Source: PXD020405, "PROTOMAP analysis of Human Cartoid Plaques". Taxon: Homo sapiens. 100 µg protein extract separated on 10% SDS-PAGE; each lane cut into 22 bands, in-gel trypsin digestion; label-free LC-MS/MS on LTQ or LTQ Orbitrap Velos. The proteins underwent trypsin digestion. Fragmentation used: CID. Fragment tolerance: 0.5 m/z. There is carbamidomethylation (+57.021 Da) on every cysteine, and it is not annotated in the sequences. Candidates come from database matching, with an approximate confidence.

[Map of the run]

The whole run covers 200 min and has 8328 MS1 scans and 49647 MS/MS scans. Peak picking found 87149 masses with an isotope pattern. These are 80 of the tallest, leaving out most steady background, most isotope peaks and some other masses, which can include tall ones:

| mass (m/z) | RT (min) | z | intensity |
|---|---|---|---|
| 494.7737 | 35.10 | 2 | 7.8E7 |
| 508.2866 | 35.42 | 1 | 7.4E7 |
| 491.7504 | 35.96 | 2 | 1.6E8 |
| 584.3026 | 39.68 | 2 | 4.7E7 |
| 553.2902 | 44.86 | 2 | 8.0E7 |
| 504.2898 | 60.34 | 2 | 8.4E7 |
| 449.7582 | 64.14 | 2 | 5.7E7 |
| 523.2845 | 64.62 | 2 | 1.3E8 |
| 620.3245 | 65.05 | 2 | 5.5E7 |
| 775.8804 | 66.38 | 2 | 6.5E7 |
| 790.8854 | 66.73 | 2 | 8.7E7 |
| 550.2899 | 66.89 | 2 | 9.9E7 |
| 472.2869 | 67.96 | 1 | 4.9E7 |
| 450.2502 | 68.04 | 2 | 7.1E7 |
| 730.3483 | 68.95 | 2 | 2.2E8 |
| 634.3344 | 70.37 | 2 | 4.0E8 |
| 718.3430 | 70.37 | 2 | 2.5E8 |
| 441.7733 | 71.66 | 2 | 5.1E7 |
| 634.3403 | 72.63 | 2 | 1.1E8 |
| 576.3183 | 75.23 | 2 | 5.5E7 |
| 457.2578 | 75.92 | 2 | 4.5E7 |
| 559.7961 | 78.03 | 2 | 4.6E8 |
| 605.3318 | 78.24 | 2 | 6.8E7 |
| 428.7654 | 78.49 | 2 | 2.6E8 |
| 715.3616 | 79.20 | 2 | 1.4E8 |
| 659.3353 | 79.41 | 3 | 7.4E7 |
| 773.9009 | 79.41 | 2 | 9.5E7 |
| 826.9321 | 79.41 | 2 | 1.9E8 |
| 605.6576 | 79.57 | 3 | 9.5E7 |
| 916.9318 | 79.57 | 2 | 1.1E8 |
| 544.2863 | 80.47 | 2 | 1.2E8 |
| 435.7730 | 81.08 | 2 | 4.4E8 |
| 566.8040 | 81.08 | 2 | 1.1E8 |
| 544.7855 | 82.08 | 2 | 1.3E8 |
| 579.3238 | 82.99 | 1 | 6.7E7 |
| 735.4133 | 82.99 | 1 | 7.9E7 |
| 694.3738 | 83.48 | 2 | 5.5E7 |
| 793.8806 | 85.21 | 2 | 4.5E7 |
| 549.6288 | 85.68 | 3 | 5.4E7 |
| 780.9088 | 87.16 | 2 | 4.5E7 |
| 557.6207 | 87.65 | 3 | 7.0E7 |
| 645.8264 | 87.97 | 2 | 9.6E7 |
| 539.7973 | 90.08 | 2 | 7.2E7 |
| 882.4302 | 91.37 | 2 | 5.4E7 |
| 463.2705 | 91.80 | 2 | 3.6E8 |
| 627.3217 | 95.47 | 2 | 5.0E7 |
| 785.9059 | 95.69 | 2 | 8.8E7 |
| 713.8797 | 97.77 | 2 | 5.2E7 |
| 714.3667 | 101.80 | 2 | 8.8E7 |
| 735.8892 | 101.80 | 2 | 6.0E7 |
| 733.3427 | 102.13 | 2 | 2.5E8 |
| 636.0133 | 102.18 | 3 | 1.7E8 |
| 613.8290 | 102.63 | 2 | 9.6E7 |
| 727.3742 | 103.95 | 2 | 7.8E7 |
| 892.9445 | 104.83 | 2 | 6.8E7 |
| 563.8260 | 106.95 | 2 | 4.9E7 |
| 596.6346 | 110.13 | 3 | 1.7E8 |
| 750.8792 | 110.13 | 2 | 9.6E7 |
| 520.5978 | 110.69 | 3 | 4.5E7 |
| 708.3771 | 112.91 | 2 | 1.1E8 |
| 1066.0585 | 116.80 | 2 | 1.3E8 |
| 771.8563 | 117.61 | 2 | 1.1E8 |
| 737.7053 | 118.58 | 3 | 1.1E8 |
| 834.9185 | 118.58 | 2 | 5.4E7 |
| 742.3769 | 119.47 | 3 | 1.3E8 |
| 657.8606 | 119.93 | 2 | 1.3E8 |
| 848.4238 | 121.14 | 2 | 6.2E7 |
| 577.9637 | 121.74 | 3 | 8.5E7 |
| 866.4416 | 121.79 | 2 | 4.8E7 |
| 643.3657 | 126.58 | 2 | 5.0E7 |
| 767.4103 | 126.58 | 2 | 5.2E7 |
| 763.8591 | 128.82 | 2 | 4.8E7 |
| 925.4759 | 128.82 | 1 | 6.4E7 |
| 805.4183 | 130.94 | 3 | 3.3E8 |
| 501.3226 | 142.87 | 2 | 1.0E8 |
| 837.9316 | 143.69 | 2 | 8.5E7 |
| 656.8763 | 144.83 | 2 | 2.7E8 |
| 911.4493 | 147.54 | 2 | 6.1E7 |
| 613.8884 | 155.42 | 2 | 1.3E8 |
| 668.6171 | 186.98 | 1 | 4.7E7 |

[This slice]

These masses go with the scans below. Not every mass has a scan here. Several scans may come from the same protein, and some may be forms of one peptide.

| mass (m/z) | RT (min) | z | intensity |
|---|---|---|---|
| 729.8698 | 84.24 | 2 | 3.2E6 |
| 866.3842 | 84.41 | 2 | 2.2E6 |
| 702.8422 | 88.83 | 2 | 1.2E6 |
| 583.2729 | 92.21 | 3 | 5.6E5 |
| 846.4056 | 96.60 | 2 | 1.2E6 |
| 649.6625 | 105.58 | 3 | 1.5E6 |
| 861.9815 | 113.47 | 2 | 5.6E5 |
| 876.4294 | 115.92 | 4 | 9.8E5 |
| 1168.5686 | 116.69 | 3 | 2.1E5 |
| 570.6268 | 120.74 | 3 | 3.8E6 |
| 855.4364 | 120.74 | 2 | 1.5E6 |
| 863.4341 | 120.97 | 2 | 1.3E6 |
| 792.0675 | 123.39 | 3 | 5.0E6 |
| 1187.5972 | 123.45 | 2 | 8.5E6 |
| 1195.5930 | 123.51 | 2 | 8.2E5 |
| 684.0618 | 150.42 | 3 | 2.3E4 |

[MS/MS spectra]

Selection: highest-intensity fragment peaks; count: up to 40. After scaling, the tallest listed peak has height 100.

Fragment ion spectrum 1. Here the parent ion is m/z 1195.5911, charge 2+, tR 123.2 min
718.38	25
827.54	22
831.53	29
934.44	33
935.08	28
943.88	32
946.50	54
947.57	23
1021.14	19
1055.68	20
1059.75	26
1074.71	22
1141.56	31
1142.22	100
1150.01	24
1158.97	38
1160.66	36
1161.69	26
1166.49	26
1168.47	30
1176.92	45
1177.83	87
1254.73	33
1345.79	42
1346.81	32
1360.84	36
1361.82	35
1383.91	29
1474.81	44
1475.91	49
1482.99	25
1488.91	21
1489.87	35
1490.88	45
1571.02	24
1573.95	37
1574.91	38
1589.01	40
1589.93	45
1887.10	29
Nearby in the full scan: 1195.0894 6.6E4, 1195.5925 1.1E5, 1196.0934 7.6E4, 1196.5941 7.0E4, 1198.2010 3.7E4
First choice: IESSSP(ox)TVVEGQTLDLNCVVAR (confidence 0.35) or none of these (confidence 0.65)
Fragment annotation: 718.38 b7 or y6 | 831.53 y7 | 935.08 y17-H2O²⁺ | 946.50 y8 | 947.57 y8+i | 1059.75 y9 | 1074.71 y20²⁺ | 1160.66 y10 | 1161.69 y10+i | 1345.79 y12 | 1346.81 y12+i | 1474.81 y13 | 1475.91 y13+i | 1573.95 y14 | 1574.91 y14+i | 1887.10 y17

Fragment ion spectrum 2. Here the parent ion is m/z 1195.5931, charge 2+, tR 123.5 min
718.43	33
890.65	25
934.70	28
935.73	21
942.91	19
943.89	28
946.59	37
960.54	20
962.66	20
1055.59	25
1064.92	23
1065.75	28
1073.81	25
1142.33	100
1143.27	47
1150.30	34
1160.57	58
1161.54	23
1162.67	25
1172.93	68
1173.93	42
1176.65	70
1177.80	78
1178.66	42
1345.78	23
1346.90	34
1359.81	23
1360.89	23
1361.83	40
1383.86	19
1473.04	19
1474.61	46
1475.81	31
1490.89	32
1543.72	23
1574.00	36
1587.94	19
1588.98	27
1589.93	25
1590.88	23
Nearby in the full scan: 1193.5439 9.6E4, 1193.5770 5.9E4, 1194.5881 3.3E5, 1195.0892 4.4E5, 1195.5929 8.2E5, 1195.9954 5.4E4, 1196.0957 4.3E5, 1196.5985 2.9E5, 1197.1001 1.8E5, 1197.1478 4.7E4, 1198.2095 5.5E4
First choice: IESSSP(ox)TVVEGQTLDLNCVVAR (confidence 0.35) or none of these (confidence 0.65)
Fragment annotation: 718.43 y6 or b7 | 946.59 y8 | 1065.75 y20-H2O²⁺ | 1160.57 y10 | 1161.54 y10+i | 1345.78 y12 | 1474.61 y13 | 1475.81 y13+i | 1574.00 y14

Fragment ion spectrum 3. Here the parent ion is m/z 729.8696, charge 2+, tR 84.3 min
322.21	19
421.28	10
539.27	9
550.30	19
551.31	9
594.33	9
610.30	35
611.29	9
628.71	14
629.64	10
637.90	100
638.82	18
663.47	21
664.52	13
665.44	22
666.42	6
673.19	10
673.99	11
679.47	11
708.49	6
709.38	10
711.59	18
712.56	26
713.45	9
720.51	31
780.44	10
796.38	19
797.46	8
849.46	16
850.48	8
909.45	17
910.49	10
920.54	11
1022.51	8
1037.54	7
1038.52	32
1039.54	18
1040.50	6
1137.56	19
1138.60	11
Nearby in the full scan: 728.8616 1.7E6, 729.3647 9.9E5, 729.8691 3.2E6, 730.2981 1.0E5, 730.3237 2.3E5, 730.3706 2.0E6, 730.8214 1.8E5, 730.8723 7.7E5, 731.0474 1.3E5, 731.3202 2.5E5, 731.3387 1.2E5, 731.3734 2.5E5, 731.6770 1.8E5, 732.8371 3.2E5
First choice: no reliable match

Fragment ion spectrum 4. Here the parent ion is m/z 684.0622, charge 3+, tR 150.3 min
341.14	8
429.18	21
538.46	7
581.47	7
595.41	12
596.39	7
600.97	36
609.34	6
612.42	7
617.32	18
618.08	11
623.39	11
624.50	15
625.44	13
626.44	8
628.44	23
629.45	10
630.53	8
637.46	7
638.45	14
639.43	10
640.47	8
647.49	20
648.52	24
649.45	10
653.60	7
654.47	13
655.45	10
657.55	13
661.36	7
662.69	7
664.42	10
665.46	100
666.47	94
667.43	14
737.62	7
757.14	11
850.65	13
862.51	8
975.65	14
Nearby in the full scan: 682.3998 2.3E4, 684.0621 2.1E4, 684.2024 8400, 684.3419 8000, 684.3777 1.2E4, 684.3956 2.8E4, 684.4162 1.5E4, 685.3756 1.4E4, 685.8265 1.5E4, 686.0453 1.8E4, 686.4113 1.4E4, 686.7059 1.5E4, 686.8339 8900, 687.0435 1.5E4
First choice: VLLLVQALPQISM(ox)PQEVR (confidence 0.85) or none of these (confidence 0.15)
Fragment annotation: 600.97 y10²⁺ | 628.44 y5 | 629.45 y5+i | 638.45 b12²⁺ or a6 | 648.52 b6-H2O or y11-H2O²⁺ | 657.55 y11²⁺ | 737.62 b7 | 757.14 y13²⁺ | 850.65 b8 | 862.51 y7 | 975.65 y8

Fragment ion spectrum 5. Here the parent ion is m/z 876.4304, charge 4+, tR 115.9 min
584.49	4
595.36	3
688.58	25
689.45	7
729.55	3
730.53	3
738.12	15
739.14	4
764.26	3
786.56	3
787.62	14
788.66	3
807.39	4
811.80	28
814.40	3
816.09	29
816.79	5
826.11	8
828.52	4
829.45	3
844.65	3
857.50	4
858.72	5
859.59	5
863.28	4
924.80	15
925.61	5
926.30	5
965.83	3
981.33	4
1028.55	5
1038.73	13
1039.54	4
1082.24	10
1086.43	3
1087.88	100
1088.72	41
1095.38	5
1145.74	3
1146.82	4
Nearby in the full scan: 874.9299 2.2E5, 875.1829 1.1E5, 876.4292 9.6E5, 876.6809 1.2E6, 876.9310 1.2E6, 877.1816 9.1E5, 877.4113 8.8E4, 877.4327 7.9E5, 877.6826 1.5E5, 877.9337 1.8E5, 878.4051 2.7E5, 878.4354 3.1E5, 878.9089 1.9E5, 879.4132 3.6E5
First choice: IEPSSSQVAEGQTLDLNCVVPGQSHAQVTWHK (confidence 0.90)
Fragment annotation: 688.58 y12²⁺ | 738.12 y13²⁺ | 787.62 y14²⁺ | 924.80 y16²⁺ | 1028.55 b10 | 1038.73 y18²⁺ | 1087.88 y30³⁺ | 1145.74 y20²⁺

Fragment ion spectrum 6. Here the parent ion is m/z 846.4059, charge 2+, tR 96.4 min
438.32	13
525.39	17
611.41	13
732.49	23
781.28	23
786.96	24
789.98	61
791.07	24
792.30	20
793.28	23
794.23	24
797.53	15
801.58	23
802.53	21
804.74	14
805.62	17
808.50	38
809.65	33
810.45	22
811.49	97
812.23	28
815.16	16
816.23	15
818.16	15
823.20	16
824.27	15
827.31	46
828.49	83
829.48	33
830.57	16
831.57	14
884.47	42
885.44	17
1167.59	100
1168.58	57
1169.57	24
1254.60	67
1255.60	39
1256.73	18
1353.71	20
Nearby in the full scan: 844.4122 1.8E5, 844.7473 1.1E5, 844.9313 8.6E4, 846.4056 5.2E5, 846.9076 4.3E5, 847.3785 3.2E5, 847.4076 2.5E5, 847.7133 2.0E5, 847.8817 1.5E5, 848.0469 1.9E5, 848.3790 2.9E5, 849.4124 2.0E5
First choice: LPQVSPADSGEYVCR(me) (confidence 0.45) or LPQVSPADSGE(me)YVCR (confidence 0.40) or none of these (confidence 0.15)
These differ only in where the modification sits.
Fragment annotation, assuming the first: 438.32 b4 | 525.39 b5 | 611.41 y4 | 732.49 y13-H2O²⁺ | 789.98 y14²⁺ | 797.53 y6 | 808.50 b8 | 884.47 y7 | 885.44 y7+i | 1167.59 y10 | 1168.58 y10+i | 1254.60 y11 | 1255.60 y11+i | 1353.71 y12

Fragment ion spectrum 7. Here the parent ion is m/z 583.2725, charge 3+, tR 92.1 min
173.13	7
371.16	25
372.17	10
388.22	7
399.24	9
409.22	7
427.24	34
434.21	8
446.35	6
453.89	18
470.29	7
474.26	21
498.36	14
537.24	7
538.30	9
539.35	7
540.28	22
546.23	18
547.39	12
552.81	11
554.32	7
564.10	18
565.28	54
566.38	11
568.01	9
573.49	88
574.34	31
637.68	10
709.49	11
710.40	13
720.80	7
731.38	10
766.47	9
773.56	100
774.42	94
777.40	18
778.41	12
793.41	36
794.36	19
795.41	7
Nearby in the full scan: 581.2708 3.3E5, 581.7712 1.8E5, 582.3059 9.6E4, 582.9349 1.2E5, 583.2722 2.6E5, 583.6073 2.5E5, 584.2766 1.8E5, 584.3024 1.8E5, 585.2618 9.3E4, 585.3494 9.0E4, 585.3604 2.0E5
First choice: SIGASVEFH(ox)CAVPSDR (confidence 0.35) or none of these (confidence 0.65)
Fragment annotation: 173.13 a2 | 388.22 a5 | 470.29 y8-H2O²⁺ | 474.26 y4 | 552.81 y9²⁺ or b10²⁺ | 554.32 y15³⁺ | 573.49 y5 | 574.34 y5+i | 637.68 b12²⁺ | 710.40 y12²⁺ | 720.80 b14-H2O²⁺

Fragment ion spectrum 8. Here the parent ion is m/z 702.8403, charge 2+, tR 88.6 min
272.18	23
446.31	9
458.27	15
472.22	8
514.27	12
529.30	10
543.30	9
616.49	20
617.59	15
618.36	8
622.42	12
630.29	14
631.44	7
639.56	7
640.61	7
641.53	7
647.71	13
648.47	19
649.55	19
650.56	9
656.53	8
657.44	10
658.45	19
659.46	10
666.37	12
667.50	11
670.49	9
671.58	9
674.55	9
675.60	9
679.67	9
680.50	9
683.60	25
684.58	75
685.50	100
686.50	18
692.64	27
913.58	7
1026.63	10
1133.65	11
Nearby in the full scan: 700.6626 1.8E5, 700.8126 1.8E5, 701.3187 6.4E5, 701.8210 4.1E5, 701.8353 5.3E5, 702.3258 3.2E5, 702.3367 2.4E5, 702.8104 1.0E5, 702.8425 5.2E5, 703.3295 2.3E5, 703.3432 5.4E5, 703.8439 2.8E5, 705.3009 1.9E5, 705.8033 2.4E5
First choice: no peptide assigned

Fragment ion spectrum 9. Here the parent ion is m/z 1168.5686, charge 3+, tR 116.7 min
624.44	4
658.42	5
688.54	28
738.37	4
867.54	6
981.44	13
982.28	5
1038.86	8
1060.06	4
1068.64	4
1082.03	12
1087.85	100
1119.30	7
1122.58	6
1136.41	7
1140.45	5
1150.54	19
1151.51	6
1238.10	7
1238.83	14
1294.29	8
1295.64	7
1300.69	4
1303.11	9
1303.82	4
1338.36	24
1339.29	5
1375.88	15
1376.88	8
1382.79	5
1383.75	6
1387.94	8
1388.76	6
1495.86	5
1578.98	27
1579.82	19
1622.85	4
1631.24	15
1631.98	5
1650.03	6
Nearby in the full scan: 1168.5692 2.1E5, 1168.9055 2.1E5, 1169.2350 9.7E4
Relative to scan 5, this peptide measures about 0.99 Da heavier. Shared peaks include that scan's y12²⁺, y18²⁺ and y30³⁺.
First choice: IEPSSSQVAEGQTLDLN(deam)CVVPGQSHAQVTWHK (confidence 0.70) or IEPSSSQVAEGQTLDLNCVVPGQSHAQ(deam)VTWHK (confidence 0.05) or IEPSSSQVAEGQTLDLNCVVPGQ(deam)SHAQVTWHK (confidence 0.05) or none of these (confidence 0.20)
These differ only in where the modification sits.
Fragment annotation, assuming the first: 688.54 y12²⁺ | 867.54 y15²⁺ | 981.44 y17²⁺ | 1038.86 y18²⁺ | 1082.03 y30-H2O³⁺ | 1087.85 y30³⁺ | 1238.83 y22²⁺ | 1294.29 y23-H2O²⁺ | 1303.11 y23²⁺ | 1338.36 y24²⁺ | 1375.88 y12 | 1376.88 y12+i | 1495.86 y27²⁺ | 1631.24 y30²⁺

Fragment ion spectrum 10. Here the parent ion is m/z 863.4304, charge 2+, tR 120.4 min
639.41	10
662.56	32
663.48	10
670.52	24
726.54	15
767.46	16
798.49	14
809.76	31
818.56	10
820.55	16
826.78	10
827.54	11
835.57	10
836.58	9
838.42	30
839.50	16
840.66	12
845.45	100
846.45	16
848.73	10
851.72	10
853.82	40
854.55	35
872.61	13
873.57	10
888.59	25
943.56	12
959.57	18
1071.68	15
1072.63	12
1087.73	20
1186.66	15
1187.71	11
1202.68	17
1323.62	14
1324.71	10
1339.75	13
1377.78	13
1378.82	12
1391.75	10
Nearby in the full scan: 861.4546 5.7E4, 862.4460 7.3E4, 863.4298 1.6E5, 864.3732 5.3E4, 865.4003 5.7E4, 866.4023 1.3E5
First choice: CLIHDGAAPISLEW(ox)K (confidence 0.50) or CLIHDGAAP(ox)ISLEWK (confidence 0.20) or none of these (confidence 0.30)
These differ only in where the modification sits.
Fragment annotation, assuming the first: 639.41 b5 | 670.52 y12²⁺ | 767.46 b7 | 820.55 b8-H2O | 838.42 b8 | 839.50 b8+i | 854.55 p-H2O²⁺ | 888.59 y7 | 959.57 y8 | 1087.73 y10 | 1202.68 y11 | 1339.75 y12 | 1377.78 b13 | 1378.82 b13+i

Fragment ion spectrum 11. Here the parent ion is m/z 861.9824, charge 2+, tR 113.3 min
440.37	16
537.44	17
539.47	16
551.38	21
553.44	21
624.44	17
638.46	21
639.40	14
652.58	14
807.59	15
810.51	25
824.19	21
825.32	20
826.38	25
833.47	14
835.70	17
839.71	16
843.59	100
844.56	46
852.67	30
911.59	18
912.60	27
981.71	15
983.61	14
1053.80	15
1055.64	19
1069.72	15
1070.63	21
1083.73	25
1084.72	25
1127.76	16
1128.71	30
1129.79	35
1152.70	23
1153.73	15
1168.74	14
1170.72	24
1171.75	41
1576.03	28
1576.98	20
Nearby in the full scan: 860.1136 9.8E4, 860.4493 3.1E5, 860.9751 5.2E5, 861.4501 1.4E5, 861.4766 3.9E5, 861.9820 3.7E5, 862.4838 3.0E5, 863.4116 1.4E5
First choice: IQVVVLSASDASPPP(ox)VK (confidence 0.20) or IQVVVLSASDASPP(ox)PVK (confidence 0.20) or IQVVVLSASDASP(ox)PPVK (confidence 0.15) or none of these (confidence 0.45)
These differ only in where the modification sits.
Fragment annotation, assuming the first: 440.37 b4 | 539.47 b5 | 553.44 y5 | 624.44 a6 | 652.58 b6 | 810.51 b8 | 826.38 y8 | 852.67 p-H2O²⁺ | 1083.73 b11 | 1152.70 b12-H2O | 1170.72 b12 | 1576.98 b16

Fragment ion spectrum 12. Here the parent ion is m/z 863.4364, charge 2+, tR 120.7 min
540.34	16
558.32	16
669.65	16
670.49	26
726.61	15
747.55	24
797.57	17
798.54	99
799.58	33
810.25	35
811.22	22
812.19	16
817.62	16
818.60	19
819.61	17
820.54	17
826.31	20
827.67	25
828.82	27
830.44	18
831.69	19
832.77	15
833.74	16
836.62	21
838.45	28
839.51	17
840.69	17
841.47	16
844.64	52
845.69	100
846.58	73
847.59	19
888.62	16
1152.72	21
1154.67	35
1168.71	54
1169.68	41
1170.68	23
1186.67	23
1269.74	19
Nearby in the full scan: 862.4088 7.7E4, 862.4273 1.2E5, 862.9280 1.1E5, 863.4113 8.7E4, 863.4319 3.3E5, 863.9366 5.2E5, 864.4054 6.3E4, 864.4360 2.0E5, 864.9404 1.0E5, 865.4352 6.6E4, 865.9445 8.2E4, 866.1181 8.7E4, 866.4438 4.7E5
First choice: not identified

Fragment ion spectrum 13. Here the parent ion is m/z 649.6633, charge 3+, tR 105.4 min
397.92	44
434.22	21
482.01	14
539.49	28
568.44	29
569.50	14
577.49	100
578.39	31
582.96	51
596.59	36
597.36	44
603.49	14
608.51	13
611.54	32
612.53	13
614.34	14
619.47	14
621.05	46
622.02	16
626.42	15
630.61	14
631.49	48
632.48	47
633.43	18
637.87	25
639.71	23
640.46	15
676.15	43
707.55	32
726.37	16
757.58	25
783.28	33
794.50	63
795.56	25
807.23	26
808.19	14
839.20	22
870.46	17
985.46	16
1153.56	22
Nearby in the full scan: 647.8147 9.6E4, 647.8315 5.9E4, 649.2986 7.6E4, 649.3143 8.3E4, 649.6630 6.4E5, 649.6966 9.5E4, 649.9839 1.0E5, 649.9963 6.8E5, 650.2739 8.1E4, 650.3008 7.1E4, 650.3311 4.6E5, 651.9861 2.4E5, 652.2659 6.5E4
First choice: LRLPQVSPADSGEYVCR (confidence 0.99)
Fragment annotation: 397.92 b7²⁺ | 434.22 y3 | 482.01 b9²⁺ | 539.49 b10²⁺ | 568.44 y10-H2O²⁺ | 577.49 y10²⁺ | 582.96 b11²⁺ | 597.36 y4 | 608.51 b5 | 611.54 b12²⁺ | 621.05 y11²⁺ | 676.15 b13²⁺ | 707.55 b6 | 726.37 y5 | 757.58 b14²⁺ | 783.28 y6 | 794.50 b7 | 795.56 b7+i | 807.23 b15²⁺ | 870.46 y7 | 985.46 y8 | 1153.56 y10

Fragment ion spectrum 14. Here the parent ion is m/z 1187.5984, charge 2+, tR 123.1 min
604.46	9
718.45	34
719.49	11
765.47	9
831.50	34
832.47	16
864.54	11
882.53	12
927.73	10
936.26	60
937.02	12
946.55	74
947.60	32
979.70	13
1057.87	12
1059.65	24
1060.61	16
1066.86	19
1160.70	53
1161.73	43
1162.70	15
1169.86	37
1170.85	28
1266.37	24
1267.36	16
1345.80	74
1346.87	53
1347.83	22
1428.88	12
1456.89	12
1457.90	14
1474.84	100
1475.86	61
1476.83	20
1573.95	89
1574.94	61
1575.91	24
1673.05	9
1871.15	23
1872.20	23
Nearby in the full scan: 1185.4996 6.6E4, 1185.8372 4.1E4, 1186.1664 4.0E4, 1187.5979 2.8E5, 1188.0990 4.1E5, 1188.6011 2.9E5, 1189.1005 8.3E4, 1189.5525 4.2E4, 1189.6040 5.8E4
First choice: IESSSPTVVEGQTLDLNCVVAR (confidence 0.99)
Fragment annotation: 604.46 y5 | 718.45 y6 | 719.49 y6+i | 831.50 y7 | 832.47 y7+i | 882.53 b9-H2O | 936.26 y17²⁺ | 946.55 y8 | 947.60 y8+i | 979.70 y18²⁺ | 1059.65 y9 | 1060.61 y9+i | 1066.86 y20²⁺ | 1160.70 y10 | 1161.73 y10+i | 1345.80 y12 | 1346.87 y12+i | 1428.88 b14 | 1456.89 y13-H2O | 1474.84 y13 | 1475.86 y13+i | 1573.95 y14 | 1574.94 y14+i | 1673.05 y15 | 1871.15 y17 | 1872.20 y17+i

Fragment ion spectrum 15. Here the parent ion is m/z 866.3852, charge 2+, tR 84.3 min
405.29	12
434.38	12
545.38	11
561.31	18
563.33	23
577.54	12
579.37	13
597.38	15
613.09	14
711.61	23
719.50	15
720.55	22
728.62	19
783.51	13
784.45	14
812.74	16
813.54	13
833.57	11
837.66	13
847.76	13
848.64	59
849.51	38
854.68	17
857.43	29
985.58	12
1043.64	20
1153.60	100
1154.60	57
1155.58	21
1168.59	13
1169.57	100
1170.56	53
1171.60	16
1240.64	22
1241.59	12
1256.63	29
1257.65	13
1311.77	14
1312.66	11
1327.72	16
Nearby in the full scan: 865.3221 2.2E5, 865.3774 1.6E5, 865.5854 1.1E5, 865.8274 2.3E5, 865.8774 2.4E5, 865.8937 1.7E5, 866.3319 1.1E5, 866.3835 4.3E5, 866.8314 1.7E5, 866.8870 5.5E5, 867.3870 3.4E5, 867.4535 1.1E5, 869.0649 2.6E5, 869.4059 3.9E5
First choice: LYQASP(ox)ADSGEYVCR (confidence 0.70) or none of these (confidence 0.30)
Fragment annotation: 405.29 b3 | 434.38 y3 | 545.38 b5-H2O | 563.33 b5 | 579.37 y4-H2O | 597.38 y4 | 719.50 a7 or y13-H2O²⁺ | 728.62 y13²⁺ | 783.51 y6 | 857.43 p-H2O²⁺ | 985.58 y8 | 1169.57 y10 | 1170.56 y10+i | 1256.63 y11 | 1257.65 y11+i | 1327.72 y12

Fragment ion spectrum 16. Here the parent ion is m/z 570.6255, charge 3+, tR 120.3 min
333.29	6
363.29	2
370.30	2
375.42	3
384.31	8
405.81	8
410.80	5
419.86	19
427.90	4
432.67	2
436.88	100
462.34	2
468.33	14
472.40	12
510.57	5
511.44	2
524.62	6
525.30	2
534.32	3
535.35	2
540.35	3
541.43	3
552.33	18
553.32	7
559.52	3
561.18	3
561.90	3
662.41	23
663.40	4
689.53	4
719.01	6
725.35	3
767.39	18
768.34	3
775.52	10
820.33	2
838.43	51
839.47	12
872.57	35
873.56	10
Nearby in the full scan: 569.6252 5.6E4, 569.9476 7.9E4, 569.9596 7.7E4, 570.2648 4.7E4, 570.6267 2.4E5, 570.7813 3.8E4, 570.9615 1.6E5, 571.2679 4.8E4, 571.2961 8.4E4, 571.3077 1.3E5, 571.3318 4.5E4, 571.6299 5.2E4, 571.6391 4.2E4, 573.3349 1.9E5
First choice: CLIHDGAAPISLEWK (confidence 0.99)
Fragment annotation: 333.29 y2 | 384.31 b7²⁺ | 419.86 b8²⁺ | 436.88 y7²⁺ | 462.34 y3 | 468.33 b9²⁺ | 472.40 y8²⁺ | 662.41 y5 | 663.40 y5+i | 689.53 b13²⁺ | 719.01 y13²⁺ | 767.39 b7 | 768.34 b7+i | 775.52 y6 | 838.43 b8 | 839.47 b8+i | 872.57 y7 | 873.56 y7+i

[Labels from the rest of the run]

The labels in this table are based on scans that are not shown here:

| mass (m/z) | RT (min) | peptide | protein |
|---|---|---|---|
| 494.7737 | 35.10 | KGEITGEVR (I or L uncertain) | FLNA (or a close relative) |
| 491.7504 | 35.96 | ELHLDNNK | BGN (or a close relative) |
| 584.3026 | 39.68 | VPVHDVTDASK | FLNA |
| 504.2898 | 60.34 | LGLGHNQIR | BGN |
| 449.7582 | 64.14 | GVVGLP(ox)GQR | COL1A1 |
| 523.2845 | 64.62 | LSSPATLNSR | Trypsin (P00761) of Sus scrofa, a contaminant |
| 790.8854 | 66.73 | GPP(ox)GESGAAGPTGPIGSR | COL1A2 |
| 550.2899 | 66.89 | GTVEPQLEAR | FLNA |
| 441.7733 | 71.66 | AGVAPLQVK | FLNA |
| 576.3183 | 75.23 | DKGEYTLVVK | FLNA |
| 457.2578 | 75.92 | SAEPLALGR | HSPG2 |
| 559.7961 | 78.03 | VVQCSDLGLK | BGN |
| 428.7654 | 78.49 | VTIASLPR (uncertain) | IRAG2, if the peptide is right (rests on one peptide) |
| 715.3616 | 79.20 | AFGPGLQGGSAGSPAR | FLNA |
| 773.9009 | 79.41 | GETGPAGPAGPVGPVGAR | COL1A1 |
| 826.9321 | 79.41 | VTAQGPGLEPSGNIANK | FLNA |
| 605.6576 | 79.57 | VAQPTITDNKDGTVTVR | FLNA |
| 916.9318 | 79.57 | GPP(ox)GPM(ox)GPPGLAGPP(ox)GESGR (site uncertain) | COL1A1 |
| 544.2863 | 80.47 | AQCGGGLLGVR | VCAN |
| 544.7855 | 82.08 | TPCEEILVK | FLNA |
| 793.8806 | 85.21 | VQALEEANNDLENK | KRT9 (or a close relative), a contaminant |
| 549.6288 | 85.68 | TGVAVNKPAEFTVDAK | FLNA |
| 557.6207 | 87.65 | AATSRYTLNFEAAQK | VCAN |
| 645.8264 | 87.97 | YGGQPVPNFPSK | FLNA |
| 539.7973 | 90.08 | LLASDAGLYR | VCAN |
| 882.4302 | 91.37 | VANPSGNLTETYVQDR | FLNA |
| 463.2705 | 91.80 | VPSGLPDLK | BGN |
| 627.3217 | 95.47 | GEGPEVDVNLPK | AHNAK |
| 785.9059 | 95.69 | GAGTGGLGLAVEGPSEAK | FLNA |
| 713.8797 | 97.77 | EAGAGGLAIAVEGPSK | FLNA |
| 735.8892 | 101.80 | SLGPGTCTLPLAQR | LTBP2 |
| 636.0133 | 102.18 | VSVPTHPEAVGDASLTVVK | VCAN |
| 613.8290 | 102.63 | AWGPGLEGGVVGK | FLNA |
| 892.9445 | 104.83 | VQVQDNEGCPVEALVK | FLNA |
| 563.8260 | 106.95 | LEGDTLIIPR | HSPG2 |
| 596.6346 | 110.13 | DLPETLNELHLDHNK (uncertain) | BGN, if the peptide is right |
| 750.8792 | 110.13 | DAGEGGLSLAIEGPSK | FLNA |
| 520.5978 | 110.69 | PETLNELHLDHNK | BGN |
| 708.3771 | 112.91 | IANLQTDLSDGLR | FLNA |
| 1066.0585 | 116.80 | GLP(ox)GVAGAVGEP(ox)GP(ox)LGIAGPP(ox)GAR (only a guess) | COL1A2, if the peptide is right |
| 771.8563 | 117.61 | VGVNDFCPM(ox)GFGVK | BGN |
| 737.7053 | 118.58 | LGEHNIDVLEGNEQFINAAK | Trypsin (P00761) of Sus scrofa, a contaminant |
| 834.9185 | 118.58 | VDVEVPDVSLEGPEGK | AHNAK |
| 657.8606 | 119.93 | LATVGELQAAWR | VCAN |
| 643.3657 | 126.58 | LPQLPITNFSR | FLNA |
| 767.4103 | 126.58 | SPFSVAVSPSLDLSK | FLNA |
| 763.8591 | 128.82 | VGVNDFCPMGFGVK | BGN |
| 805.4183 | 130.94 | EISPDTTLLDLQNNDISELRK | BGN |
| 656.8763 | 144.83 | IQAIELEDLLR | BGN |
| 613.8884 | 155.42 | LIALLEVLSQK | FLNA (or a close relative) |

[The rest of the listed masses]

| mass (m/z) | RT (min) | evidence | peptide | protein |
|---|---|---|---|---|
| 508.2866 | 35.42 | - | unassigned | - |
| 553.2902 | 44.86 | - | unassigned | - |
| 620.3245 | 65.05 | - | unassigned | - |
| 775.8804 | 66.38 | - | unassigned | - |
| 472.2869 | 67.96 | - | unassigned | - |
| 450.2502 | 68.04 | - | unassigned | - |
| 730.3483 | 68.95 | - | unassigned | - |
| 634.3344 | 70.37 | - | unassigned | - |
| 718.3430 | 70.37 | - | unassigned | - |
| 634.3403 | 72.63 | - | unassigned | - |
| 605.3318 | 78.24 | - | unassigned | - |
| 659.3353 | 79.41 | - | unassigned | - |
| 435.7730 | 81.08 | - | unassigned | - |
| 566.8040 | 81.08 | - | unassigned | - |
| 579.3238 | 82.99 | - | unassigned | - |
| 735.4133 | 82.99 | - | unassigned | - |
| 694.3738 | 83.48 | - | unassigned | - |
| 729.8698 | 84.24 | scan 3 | unassigned | - |
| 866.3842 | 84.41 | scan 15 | LYQASP(ox)ADSGEYVCR (uncertain) | HSPG2, if the peptide is right |
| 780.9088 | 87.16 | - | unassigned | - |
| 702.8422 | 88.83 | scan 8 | unassigned | - |
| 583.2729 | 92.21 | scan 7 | SIGASVEFH(ox)CAVPSDR (only a guess) | HSPG2, if the peptide is right |
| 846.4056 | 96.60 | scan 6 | LPQVSPADSGEYVCR(me) (site uncertain) | HSPG2 |
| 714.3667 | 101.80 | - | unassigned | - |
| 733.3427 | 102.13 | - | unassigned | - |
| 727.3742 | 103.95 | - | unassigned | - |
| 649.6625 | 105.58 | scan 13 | LRLPQVSPADSGEYVCR | HSPG2 |
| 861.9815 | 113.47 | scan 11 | IQVVVLSASDASPPP(ox)VK (only a guess) | HSPG2, if the peptide is right |
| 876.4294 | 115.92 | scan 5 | IEPSSSQVAEGQTLDLNCVVPGQSHAQVTWHK | HSPG2 |
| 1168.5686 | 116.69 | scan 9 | IEPSSSQVAEGQTLDLN(deam)CVVPGQSHAQVTWHK (uncertain) | HSPG2, if the peptide is right |
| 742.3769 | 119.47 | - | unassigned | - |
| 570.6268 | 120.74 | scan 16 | CLIHDGAAPISLEWK | HSPG2 |
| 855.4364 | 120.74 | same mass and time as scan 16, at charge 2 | CLIHDGAAPISLEWK | HSPG2 |
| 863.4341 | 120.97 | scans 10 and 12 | CLIHDGAAPISLEW(ox)K (uncertain) | HSPG2, if the peptide is right |
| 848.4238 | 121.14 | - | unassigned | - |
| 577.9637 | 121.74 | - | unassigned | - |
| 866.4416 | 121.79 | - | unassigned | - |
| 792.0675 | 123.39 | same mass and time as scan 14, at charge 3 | IESSSPTVVEGQTLDLNCVVAR | HSPG2 |
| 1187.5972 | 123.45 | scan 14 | IESSSPTVVEGQTLDLNCVVAR | HSPG2 |
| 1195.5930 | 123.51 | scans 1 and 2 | IESSSP(ox)TVVEGQTLDLNCVVAR (only a guess) | HSPG2, if the peptide is right |
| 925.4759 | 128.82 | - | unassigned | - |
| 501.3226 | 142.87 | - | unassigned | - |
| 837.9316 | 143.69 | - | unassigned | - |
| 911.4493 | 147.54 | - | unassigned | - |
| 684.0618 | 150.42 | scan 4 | VLLLVQALPQISM(ox)PQEVR | HSPG2 |
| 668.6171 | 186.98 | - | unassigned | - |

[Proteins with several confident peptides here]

- Scans 4, 5, 6, 13, 14 and 16: 6 peptides of Basement membrane-specific heparan sulfate proteoglycan core protein (HSPG2, P98160). These scans cover residues 2102-2118, 2345-2376, 2634-2655, 3043-3057 and 3568-3585 of its 4391 residues. Scans 1, 2, 7, 9, 10, 11 and 15 may belong here too.